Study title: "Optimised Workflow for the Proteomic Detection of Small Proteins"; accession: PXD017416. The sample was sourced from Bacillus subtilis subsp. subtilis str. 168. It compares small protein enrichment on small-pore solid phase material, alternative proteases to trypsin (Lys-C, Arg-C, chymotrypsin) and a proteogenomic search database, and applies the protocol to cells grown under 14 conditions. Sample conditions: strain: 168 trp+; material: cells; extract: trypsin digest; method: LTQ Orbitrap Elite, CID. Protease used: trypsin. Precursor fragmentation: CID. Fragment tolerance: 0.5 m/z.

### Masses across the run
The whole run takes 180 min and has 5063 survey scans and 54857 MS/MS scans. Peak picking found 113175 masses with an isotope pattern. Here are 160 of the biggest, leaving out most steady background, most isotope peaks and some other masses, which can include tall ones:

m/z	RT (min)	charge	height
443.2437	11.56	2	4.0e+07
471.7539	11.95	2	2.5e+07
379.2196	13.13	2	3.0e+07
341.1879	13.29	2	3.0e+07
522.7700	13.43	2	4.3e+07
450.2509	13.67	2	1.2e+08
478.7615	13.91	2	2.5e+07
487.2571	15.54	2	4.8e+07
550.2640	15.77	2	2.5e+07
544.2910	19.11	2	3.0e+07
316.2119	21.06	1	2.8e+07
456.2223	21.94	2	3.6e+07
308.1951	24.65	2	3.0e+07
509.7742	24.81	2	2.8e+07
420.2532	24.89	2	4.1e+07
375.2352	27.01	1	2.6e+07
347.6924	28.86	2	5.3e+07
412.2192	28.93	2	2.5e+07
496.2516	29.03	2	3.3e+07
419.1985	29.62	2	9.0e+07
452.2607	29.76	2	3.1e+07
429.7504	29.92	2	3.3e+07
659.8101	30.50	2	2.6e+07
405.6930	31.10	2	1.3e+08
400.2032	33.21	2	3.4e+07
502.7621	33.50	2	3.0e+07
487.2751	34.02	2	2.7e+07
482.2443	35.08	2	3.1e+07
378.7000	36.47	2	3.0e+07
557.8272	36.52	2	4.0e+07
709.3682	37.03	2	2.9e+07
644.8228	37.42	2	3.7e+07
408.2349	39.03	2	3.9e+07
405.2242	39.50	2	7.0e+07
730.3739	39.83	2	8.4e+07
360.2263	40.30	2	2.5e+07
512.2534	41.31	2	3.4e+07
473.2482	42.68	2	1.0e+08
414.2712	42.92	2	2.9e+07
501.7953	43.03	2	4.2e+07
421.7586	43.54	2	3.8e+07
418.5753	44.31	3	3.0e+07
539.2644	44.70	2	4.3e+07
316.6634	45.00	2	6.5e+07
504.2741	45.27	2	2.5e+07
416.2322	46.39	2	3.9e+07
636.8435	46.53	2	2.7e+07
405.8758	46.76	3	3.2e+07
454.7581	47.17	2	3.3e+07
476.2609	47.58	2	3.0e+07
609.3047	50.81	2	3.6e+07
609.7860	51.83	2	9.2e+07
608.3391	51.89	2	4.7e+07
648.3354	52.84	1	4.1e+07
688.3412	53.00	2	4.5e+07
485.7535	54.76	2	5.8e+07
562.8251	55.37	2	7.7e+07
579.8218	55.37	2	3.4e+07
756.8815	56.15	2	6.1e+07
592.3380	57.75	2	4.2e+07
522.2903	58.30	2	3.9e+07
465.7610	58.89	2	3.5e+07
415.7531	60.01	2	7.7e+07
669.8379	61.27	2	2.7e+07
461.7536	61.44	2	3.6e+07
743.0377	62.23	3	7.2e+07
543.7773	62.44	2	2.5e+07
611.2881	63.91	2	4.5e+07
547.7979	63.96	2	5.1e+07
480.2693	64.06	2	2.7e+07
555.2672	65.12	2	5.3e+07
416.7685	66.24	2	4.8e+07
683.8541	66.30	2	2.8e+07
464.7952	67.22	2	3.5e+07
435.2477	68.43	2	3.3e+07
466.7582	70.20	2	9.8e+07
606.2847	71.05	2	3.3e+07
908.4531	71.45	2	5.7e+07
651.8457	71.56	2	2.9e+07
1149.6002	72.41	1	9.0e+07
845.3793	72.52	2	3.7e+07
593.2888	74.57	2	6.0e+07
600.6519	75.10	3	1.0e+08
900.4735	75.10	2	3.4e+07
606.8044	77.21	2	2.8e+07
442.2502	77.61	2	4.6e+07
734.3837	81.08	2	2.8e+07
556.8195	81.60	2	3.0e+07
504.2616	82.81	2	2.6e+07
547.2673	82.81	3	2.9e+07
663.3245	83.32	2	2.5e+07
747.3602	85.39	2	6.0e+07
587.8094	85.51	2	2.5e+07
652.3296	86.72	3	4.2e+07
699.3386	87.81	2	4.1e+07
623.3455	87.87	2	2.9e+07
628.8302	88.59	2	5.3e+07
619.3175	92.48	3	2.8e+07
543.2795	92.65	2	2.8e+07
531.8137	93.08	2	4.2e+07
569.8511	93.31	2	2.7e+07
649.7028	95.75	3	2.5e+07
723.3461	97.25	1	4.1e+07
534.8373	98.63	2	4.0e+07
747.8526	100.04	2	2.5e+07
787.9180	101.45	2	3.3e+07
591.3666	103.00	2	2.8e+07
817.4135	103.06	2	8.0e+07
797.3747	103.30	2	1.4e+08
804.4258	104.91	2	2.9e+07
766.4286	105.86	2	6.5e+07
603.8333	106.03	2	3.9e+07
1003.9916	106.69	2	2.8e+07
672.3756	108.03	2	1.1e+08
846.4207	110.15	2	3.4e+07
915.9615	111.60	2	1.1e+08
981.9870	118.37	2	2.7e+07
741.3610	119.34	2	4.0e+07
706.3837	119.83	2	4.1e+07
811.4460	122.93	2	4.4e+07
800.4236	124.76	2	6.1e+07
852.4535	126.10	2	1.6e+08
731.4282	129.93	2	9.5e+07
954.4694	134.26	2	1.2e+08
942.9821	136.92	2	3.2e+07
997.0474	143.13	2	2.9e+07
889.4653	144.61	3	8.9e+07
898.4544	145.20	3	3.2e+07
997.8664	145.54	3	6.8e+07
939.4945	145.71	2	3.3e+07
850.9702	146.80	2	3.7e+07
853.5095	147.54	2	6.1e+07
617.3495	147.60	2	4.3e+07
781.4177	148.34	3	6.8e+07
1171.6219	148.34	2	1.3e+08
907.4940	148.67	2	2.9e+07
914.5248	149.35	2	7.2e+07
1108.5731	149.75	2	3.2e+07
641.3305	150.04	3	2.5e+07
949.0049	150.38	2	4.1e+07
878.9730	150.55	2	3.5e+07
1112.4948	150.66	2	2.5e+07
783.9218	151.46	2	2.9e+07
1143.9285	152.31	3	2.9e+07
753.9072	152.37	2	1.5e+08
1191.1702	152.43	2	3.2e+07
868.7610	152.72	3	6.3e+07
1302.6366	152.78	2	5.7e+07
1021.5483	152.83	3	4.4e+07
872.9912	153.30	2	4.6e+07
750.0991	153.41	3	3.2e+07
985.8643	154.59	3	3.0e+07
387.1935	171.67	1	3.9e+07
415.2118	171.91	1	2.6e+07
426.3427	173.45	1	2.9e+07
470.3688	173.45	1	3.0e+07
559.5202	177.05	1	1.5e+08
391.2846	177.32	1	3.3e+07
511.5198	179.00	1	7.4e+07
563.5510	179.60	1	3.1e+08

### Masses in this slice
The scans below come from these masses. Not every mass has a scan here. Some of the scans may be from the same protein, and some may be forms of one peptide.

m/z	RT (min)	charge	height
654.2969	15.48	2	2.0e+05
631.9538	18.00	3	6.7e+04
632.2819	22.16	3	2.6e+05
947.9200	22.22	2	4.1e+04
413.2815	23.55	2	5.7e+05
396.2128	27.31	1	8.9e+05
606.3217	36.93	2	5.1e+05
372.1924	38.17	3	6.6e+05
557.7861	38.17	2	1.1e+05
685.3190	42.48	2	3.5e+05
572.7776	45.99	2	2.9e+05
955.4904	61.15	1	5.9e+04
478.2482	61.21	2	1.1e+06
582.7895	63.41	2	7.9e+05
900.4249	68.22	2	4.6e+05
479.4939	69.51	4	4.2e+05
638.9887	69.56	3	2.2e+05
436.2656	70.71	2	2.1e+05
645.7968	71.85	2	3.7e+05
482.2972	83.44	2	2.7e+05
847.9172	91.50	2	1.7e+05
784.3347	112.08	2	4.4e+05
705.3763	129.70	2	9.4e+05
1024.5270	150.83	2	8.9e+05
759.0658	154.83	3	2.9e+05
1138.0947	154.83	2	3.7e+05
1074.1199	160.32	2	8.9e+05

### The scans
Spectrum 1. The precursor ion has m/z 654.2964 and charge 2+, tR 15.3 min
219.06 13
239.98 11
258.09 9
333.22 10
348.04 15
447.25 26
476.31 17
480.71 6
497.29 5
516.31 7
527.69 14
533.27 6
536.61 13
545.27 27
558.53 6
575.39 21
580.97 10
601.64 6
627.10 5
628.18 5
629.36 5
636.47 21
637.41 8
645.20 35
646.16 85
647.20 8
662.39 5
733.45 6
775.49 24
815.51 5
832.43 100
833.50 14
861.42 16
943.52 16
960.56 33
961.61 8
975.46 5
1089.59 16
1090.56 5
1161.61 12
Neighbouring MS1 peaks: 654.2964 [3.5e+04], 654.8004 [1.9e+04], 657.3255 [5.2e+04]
Possible peptides:
1) FAEQGEAQNGEK, very high
Interpreted peaks:
219.06,b2
258.09,y2-H2O
333.22,y3
348.04,b3
447.25,y4
476.31,b4
480.71,y9++
516.31,b5-NH3
533.27,b5
545.27,y10++
575.39,y5
580.97,y11++
628.18,y6-H2O
629.36,y6-NH3
645.20,parent-H2O++
646.16,y6
647.20,y6 isotope
662.39,b6
733.45,b7
775.49,y7
815.51,y8-NH3
832.43,y8
833.50,y8 isotope
861.42,b8
943.52,y9-NH3
960.56,y9
961.61,y9 isotope
975.46,b9
1089.59,y10
1090.56,y10 isotope
1161.61,b11

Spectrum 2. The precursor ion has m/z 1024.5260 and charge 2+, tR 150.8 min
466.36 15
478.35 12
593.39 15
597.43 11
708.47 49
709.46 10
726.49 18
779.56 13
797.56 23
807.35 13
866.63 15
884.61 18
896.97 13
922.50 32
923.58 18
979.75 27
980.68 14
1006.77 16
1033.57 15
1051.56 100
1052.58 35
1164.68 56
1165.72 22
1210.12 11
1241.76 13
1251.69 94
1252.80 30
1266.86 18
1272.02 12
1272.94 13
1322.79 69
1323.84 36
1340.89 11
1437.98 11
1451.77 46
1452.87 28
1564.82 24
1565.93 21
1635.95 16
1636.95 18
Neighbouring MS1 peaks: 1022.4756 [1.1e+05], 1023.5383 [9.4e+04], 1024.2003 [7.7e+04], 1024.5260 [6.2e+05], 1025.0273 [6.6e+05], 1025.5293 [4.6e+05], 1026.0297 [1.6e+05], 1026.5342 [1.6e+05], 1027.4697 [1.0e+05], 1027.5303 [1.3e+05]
Possible peptides:
1) EGLLALEASIEDVDDAFLK, very high
Interpreted peaks:
466.36,b5-H2O
478.35,y4
593.39,y5
597.43,b6
708.47,y6
709.46,y6 isotope
726.49,b7
779.56,b8-H2O
797.56,b8
884.61,b9
922.50,y8
923.58,y8 isotope
1033.57,y9-H2O
1051.56,y9
1052.58,y9 isotope
1164.68,y10
1165.72,y10 isotope
1241.76,b12
1251.69,y11
1252.80,y11 isotope
1322.79,y12
1323.84,y12 isotope
1340.89,b13
1451.77,y13
1452.87,y13 isotope
1564.82,y14
1565.93,y14 isotope
1635.95,y15
1636.95,y15 isotope

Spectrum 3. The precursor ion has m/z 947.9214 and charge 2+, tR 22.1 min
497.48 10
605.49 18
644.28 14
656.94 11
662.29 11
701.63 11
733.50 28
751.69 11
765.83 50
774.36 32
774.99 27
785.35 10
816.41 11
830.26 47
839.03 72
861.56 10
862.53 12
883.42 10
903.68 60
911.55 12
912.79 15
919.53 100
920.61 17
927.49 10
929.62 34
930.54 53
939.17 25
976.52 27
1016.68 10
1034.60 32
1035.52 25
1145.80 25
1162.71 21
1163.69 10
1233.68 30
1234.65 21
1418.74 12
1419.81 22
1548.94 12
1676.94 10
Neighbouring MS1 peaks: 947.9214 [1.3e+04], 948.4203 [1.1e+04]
Relative to scan 1, the neutral mass is about 587.25 Da heavier. The peaks in common include scan 1's b6 and b8. Moved by the same mass: scan 1's y4 to 1034.60 (y9 here), y5 to 1162.71 (y10 here), y6 to 1233.68 (y11 here), y8 to 1419.81 (y13 here).
Possible peptides:
1) FAEQGEAQN(deam)GEKKEEEA, very high
Interpreted peaks:
605.49,y5
644.28,b6-H2O
662.29,b6
701.63,y13-H2O++ or b13-NH3++
733.50,y6 or b7
774.36,y14++ or b14++
839.03,y15++ or b15++
861.56,b8
862.53,y7
903.68,b16++
919.53,y8
920.61,y8 isotope
939.17,parent-H2O++
976.52,b9
1034.60,y9
1035.52,y9 isotope
1162.71,y10
1163.69,y10 isotope
1233.68,y11
1234.65,y11 isotope
1418.74,b13
1419.81,y13
1676.94,y15 or b15

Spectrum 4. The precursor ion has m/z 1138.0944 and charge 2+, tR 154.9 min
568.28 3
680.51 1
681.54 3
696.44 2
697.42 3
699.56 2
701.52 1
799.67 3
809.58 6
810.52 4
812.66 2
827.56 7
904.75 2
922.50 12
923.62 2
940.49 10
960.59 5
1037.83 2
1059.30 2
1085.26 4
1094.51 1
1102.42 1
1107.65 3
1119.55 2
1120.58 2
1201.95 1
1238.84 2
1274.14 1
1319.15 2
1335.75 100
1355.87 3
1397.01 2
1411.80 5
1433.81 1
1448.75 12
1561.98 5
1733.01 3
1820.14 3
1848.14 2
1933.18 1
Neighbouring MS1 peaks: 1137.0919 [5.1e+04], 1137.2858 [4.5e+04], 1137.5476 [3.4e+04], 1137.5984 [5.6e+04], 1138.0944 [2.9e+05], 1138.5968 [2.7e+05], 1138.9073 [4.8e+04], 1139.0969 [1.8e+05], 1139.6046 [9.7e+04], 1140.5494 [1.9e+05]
Possible peptides:
1) QLTIEELIPMFSEWAQLAR, high
Interpreted peaks:
568.28,b5-NH3
696.44,b6-H2O
697.42,b6-NH3
799.67,a7
809.58,b7-H2O
827.56,b7
922.50,b8-H2O
940.49,b8
960.59,y8
1107.65,y9
1238.84,y10
1335.75,y11
1448.75,y12
1561.98,y13
1820.14,y15

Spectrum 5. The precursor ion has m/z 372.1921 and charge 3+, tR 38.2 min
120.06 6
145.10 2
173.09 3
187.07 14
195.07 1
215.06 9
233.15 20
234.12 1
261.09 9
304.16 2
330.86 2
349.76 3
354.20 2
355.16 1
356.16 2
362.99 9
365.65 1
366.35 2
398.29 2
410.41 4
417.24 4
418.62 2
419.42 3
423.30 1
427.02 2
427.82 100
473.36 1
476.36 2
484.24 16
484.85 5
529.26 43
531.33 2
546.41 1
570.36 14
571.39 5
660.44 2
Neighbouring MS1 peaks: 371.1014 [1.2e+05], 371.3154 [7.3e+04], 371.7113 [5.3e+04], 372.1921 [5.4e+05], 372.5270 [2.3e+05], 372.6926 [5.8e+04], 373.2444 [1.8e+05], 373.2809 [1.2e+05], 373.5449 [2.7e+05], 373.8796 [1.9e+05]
Possible peptides:
1) FLGHNELER, very high
Interpreted peaks:
233.15,a2
261.09,b2
349.76,b6++
417.24,y3
427.82,y7++
484.24,y8++
529.26,y4-NH3
660.44,y5

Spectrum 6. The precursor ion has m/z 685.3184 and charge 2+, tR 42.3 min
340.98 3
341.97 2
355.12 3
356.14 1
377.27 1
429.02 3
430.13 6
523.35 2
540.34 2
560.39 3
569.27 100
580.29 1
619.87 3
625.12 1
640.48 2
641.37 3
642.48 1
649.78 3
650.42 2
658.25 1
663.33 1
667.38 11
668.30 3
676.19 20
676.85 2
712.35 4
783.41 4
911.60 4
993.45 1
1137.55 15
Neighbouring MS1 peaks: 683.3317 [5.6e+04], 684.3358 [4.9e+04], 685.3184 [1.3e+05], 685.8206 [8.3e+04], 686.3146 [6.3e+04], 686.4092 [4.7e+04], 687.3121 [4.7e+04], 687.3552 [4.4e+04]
Possible peptides:
1) MTPEQAATYTEK, very high
Interpreted peaks:
377.27,y3
540.34,y4
560.39,y10-H2O++
569.27,b5-H2O or y10++
619.87,y11++
641.37,y5
642.48,y5 isotope
676.19,parent-H2O++
783.41,y7
911.60,y8
993.45,b9
1137.55,y10

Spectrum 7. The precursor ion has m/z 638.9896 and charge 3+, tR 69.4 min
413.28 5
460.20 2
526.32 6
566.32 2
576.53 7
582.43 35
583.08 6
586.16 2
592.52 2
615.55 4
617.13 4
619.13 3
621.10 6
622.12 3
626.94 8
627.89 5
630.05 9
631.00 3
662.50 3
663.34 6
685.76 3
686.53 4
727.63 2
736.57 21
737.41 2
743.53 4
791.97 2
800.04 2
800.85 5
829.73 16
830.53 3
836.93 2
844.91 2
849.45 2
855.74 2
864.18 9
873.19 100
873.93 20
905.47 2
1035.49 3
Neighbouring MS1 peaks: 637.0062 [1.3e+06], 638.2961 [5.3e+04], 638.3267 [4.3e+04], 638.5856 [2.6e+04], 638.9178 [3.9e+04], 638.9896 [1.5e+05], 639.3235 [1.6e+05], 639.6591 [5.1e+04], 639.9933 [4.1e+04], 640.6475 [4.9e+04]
Possible peptides:
1) AVSWTDEEKETLLHTR, high
Interpreted peaks:
413.28,y3
526.32,y4
582.43,y14+++
630.05,b11-H2O++
736.57,y12++
829.73,y13++
864.18,y14-H2O++
873.19,y14++

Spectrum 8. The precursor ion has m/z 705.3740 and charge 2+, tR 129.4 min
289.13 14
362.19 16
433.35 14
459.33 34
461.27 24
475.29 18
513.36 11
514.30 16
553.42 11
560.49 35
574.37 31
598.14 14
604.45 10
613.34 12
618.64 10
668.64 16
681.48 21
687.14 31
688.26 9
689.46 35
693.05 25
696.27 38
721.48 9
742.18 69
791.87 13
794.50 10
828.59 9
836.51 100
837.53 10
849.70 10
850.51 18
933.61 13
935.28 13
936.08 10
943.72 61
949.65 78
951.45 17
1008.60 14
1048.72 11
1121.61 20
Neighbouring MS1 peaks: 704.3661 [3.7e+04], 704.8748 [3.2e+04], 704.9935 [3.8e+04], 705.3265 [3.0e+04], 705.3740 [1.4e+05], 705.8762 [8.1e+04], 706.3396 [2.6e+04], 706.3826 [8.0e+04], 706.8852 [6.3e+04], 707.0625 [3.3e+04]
Possible peptides:
1) VDFVIFETGLGGR, very high
Interpreted peaks:
289.13,y3
362.19,b3
433.35,a4
459.33,y5
461.27,b4
475.29,y9++
560.49,y6
574.37,b5
689.46,y7
696.27,parent-H2O++
721.48,b6
836.51,y8
837.53,y8 isotope
850.51,b7
933.61,b8-H2O
949.65,y9
951.45,b8
1008.60,b9
1048.72,y10
1121.61,b10

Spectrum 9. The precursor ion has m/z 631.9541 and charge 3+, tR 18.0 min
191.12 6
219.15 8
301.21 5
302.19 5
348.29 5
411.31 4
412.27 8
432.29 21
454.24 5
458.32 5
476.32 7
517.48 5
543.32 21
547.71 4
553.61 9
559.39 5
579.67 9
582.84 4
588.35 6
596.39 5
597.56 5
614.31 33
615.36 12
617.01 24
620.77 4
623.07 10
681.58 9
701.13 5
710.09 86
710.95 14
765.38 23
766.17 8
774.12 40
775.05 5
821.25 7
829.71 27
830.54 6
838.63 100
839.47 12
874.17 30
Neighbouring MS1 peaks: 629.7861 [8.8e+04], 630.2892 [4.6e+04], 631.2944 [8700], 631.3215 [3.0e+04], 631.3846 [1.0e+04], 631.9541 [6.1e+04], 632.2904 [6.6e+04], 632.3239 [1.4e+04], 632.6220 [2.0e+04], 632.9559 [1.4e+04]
Possible peptides:
1) FAEQGEAQNGEKKEEEA, very high
Interpreted peaks:
191.12,a2
458.32,b4-H2O
476.32,b4
517.48,y9++
588.35,y5-NH3
617.01,y11++
681.58,y12++
710.09,y13++
774.12,y14++ or b14++
829.71,b15-H2O++ or y15-H2O++
838.63,y15++ or b15++
874.17,y16++

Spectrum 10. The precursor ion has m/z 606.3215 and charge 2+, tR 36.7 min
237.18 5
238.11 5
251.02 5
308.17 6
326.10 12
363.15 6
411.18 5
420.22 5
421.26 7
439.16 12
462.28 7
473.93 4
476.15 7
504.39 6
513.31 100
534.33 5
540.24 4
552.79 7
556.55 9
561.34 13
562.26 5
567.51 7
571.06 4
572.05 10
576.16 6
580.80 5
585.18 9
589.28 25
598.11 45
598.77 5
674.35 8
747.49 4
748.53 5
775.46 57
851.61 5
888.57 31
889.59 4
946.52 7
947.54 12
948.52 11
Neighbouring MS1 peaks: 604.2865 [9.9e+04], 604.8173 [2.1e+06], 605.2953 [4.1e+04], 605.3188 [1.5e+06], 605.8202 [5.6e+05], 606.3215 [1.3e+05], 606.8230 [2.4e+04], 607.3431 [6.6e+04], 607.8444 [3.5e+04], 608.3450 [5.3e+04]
Possible peptides: no confident match

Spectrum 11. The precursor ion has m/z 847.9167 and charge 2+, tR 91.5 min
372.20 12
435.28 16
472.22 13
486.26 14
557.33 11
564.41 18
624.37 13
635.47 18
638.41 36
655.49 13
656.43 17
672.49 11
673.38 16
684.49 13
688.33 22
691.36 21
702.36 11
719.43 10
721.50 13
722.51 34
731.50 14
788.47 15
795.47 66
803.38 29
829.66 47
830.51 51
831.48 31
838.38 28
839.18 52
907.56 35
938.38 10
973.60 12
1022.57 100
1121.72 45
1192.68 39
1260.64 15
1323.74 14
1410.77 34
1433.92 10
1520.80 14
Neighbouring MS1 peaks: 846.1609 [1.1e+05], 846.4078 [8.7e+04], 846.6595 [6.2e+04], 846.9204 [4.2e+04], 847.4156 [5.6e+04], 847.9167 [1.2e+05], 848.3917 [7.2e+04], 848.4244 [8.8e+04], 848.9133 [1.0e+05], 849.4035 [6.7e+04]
Possible peptides:
1) NGLSMAVDGQSAEFIR, high
Interpreted peaks:
372.20,b4
435.28,y3
486.26,b5-NH3
557.33,b6-NH3
564.41,y4
635.47,y5
655.49,b7-H2O
656.43,b7-NH3
673.38,b7
722.51,y6
788.47,b8
839.18,parent-H2O++
907.56,y8
973.60,b10
1022.57,y9
1121.72,y10
1192.68,y11
1260.64,b13
1323.74,y12
1410.77,y13
1520.80,b15

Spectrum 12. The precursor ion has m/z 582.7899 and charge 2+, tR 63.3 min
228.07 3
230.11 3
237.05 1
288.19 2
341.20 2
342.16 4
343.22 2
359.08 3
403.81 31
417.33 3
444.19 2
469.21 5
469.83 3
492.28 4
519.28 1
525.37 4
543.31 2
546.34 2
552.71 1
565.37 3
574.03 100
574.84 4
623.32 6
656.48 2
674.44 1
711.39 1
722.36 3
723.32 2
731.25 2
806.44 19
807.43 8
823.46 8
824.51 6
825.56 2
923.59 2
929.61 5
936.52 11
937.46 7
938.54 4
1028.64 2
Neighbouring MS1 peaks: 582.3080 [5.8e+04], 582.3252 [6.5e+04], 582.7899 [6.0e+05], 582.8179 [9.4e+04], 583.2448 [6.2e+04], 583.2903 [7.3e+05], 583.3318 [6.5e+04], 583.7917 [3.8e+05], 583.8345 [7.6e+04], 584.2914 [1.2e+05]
Possible peptides:
1) QVMPYEELR, very high
Interpreted peaks:
228.07,b2
288.19,y2
341.20,b3-H2O
342.16,b3-NH3
359.08,b3
403.81,y6++
417.33,y3
469.21,y7++
546.34,y4
574.03,parent-H2O++
806.44,y6
807.43,y6 isotope

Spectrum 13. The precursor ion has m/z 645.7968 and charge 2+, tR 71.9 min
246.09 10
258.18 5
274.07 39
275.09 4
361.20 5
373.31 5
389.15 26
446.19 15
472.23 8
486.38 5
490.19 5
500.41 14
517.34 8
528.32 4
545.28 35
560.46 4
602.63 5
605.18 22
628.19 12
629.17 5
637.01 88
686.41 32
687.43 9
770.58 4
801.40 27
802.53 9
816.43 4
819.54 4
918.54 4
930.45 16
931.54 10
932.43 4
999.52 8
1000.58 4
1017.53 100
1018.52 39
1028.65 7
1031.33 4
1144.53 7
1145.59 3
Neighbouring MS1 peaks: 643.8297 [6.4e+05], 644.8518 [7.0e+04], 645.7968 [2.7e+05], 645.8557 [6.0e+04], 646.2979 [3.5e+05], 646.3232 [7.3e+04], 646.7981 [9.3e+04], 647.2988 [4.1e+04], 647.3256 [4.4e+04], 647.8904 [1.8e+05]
Possible peptides:
1) SWSEDPDDVIK, very high
Interpreted peaks:
246.09,a2
274.07,b2
361.20,b3
472.23,b4-H2O
490.19,b4
500.41,y9-H2O++
605.18,b5
637.01,parent-H2O++
686.41,y6
687.43,y6 isotope
801.40,y7
802.53,y7 isotope
930.45,y8
931.54,y8 isotope
999.52,y9-H2O
1000.58,y9-H2O isotope
1017.53,y9
1018.52,y9 isotope
1031.33,b9
1144.53,b10
1145.59,b10 isotope

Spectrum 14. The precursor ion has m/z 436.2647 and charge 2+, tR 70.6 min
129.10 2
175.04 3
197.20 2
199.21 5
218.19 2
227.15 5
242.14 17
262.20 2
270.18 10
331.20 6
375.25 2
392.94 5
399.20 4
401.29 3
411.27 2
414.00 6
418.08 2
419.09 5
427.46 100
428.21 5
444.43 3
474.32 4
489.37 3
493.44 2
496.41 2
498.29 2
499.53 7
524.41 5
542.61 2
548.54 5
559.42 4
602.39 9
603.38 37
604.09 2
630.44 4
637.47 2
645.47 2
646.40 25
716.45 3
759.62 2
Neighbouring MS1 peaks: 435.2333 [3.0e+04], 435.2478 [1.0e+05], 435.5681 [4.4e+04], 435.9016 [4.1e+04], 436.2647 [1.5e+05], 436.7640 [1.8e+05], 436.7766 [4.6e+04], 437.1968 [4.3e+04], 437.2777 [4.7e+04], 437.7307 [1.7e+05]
Possible peptides:
1) QLADILAK, moderate
Interpreted peaks:
129.10,y1-H2O
218.19,y2
242.14,b2
331.20,y3
411.27,b4-NH3
427.46,parent-H2O++
428.21,b4
444.43,y4
559.42,y5
630.44,y6
637.47,b6-NH3

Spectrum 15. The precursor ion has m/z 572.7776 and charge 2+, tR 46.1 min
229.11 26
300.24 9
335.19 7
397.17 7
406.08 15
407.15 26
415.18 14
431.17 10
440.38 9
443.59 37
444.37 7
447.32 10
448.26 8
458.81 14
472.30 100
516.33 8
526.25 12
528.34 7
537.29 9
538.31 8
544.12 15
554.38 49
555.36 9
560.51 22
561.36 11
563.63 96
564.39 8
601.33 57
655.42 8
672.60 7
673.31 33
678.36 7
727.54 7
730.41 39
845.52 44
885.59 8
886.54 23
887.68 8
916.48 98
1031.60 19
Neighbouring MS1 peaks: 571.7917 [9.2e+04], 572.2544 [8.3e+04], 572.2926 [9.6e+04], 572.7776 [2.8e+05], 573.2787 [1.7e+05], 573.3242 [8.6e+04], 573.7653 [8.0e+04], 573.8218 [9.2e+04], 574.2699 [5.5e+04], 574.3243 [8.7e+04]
Possible peptides:
1) IDADEEPLSR, very high
Interpreted peaks:
229.11,b2
300.24,b3
397.17,b4-H2O
415.18,b4
458.81,y8++
472.30,y4
516.33,y9++ or a5
526.25,b5-H2O
544.12,b5
563.63,parent-H2O++
601.33,y5
673.31,b6
730.41,y6
845.52,y7
916.48,y8
1031.60,y9

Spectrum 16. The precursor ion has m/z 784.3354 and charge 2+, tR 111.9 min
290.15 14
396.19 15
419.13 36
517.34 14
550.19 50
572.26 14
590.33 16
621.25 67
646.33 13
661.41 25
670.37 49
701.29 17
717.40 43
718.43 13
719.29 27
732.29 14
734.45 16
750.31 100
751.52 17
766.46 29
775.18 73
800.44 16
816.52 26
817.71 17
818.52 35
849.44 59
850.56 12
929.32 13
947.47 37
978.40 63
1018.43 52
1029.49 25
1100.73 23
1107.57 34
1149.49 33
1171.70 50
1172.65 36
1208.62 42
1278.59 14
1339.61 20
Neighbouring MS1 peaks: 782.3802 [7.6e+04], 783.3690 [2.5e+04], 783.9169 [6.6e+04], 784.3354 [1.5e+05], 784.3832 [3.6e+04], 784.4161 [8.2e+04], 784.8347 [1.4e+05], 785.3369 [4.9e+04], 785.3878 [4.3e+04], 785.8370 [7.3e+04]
Possible peptides:
1) DIMTEEVEAMEDR, very high
Interpreted peaks:
290.15,y2
419.13,y3
550.19,y4
572.26,b5-H2O
590.33,b5
621.25,y5
661.41,y11-H2O++
670.37,y11++
701.29,b6-H2O
719.29,b6
732.29,y6-H2O
750.31,y6
775.18,parent-H2O++
800.44,b7-H2O
849.44,y7
850.56,y7 isotope
929.32,b8-H2O
947.47,b8
978.40,y8
1018.43,b9
1107.57,y9
1149.49,b10
1208.62,y10
1278.59,b11
1339.61,y11

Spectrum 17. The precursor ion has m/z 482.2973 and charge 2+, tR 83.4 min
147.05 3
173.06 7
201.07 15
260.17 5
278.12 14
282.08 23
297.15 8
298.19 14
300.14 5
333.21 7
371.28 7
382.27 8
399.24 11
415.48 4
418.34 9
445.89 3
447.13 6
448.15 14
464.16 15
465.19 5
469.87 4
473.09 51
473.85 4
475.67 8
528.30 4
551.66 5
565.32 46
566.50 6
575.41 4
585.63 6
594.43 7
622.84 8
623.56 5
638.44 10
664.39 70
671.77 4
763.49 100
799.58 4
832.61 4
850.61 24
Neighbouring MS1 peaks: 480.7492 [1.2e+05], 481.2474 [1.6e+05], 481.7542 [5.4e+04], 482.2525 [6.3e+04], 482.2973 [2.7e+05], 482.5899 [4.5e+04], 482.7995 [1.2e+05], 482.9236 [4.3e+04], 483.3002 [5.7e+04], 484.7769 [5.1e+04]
Possible peptides:
1) ISVVFSALK, very high
Interpreted peaks:
147.05,y1
173.06,a2
201.07,b2
260.17,y2
282.08,b3-H2O
300.14,b3
371.28,a4
399.24,b4
418.34,y4
473.09,parent-H2O++
528.30,b5-H2O
565.32,y5
566.50,y5 isotope
664.39,y6
763.49,y7
799.58,b8-H2O
832.61,y8-H2O
850.61,y8

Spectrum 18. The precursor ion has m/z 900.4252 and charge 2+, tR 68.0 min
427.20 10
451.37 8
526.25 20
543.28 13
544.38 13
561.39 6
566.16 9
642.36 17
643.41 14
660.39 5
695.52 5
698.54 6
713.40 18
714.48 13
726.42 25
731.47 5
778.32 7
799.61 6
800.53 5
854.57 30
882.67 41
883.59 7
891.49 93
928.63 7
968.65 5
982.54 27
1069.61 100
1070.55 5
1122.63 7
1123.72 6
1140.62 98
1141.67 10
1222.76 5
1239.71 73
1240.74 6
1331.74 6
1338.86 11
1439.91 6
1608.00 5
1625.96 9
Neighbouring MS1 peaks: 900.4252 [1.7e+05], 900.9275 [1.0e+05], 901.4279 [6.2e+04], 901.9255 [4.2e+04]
Possible peptides:
1) QTMTVVASQQC(cam)DYLR, very high
Interpreted peaks:
451.37,y3
526.25,y8-H2O++
543.28,b5-H2O
561.39,b5
642.36,b6-H2O
660.39,b6
713.40,b7-H2O
726.42,y5
731.47,b7
854.57,y6
891.49,parent-H2O++
928.63,b9-H2O
982.54,y7
1069.61,y8
1070.55,y8 isotope
1122.63,y9-H2O
1140.62,y9
1141.67,y9 isotope
1222.76,y10-NH3
1239.71,y10
1240.74,y10 isotope
1331.74,b12-H2O
1338.86,y11
1439.91,y12
1625.96,b14

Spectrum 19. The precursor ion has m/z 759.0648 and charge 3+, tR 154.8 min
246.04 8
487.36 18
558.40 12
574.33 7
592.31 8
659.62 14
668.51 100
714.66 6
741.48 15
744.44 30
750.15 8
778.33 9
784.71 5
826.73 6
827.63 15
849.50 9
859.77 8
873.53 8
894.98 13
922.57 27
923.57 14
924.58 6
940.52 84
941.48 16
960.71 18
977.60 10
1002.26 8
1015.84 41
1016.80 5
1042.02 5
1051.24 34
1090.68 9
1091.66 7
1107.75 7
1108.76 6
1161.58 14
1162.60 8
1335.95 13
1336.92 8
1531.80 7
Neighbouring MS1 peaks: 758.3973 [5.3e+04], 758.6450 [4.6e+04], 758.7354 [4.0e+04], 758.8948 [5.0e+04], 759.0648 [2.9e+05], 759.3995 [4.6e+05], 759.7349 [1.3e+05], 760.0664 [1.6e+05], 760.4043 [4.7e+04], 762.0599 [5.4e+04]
The same neutral mass as scan 4, at another charge and at about the same time. Recurring here: scan 4's b7, b8, y8, y9 and y11.
Possible peptides:
1) QLTIEELIPMFSEWAQLAR, very high
Interpreted peaks:
246.04,y2
487.36,y4
558.40,y5
659.62,y11-H2O++
668.51,y11++
714.66,b6
744.44,y6
827.63,b7
859.77,b14++
873.53,y7
894.98,b15++
922.57,b8-H2O
940.52,b8
941.48,b8 isotope
960.71,y8
1015.84,b17++
1042.02,b18-H2O++
1051.24,b18++
1090.68,y9-NH3
1091.66,y9-NH3 isotope
1107.75,y9
1108.76,y9 isotope
1335.95,y11
1336.92,y11 isotope
1531.80,b13

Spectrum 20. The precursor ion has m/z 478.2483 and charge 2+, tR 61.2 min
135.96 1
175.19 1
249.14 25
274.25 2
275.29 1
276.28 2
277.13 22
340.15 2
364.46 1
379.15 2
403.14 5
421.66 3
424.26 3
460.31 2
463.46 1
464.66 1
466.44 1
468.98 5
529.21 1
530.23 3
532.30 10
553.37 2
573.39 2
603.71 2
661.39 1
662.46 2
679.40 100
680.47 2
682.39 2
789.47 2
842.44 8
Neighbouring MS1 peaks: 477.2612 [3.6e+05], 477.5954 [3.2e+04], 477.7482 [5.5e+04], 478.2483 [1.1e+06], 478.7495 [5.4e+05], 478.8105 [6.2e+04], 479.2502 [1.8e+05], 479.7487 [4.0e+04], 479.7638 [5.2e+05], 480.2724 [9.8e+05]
Possible peptides:
1) IYFEEVR, very high
Interpreted peaks:
175.19,y1
249.14,a2
274.25,y2
277.13,b2
340.15,y5++
403.14,y3
421.66,y6++
424.26,b3
532.30,y4
662.46,y5-NH3
679.40,y5
680.47,y5 isotope
682.39,b5
842.44,y6

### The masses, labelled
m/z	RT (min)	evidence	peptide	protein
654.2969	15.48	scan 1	FAEQGEAQNGEK	motA
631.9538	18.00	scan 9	FAEQGEAQNGEKKEEEA	motA
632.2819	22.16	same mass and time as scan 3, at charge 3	FAEQGEAQN(deam)GEKKEEEA	motA
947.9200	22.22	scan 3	FAEQGEAQN(deam)GEKKEEEA	motA
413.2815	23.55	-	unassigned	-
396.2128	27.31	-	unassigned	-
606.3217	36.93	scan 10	unassigned	-
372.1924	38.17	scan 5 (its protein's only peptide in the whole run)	FLGHNELER	cydB (rests on one peptide)
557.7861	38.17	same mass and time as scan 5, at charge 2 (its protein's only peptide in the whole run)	FLGHNELER	cydB (rests on one peptide)
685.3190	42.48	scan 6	MTPEQAATYTEK	ylxF
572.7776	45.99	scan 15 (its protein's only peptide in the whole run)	IDADEEPLSR	yebC (rests on one peptide)
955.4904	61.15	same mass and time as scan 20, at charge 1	IYFEEVR	ysmA
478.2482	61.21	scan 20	IYFEEVR	ysmA
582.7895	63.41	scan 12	QVMPYEELR	ysmA
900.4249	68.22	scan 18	QTMTVVASQQC(cam)DYLR	ysmA
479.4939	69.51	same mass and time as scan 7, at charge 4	AVSWTDEEKETLLHTR	ysmA
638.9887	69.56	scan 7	AVSWTDEEKETLLHTR	ysmA
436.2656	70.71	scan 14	QLADILAK (uncertain)	ylxF, if the peptide is right
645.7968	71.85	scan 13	SWSEDPDDVIK	folC
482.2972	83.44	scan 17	ISVVFSALK	folC
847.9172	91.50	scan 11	NGLSMAVDGQSAEFIR	motA
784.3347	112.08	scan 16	DIMTEEVEAMEDR	motA
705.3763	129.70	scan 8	VDFVIFETGLGGR	folC
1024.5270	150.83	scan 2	EGLLALEASIEDVDDAFLK	motA
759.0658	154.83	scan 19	QLTIEELIPMFSEWAQLAR	motA
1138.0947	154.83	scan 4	QLTIEELIPMFSEWAQLAR	motA
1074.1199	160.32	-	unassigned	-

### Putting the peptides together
- Scans 1, 2, 3, 4, 9, 11, 16 and 19: 6 peptides of Motility protein A (motA, P28611). These scans cover residues 72-90, 92-139 and 254-270 of its 270 residues.
- Scans 7, 12, 18 and 20: 4 peptides of Uncharacterized protein YsmA (ysmA, P11469). These scans cover residues 44-50, 65-88 and 132-147 of its 147 residues.
- Scans 8, 13 and 17: 3 peptides of Dihydrofolate synthase/folylpolyglutamate synthase (folC, Q05865). These scans cover residues 139-151, 339-347 and 391-401 of its 430 residues.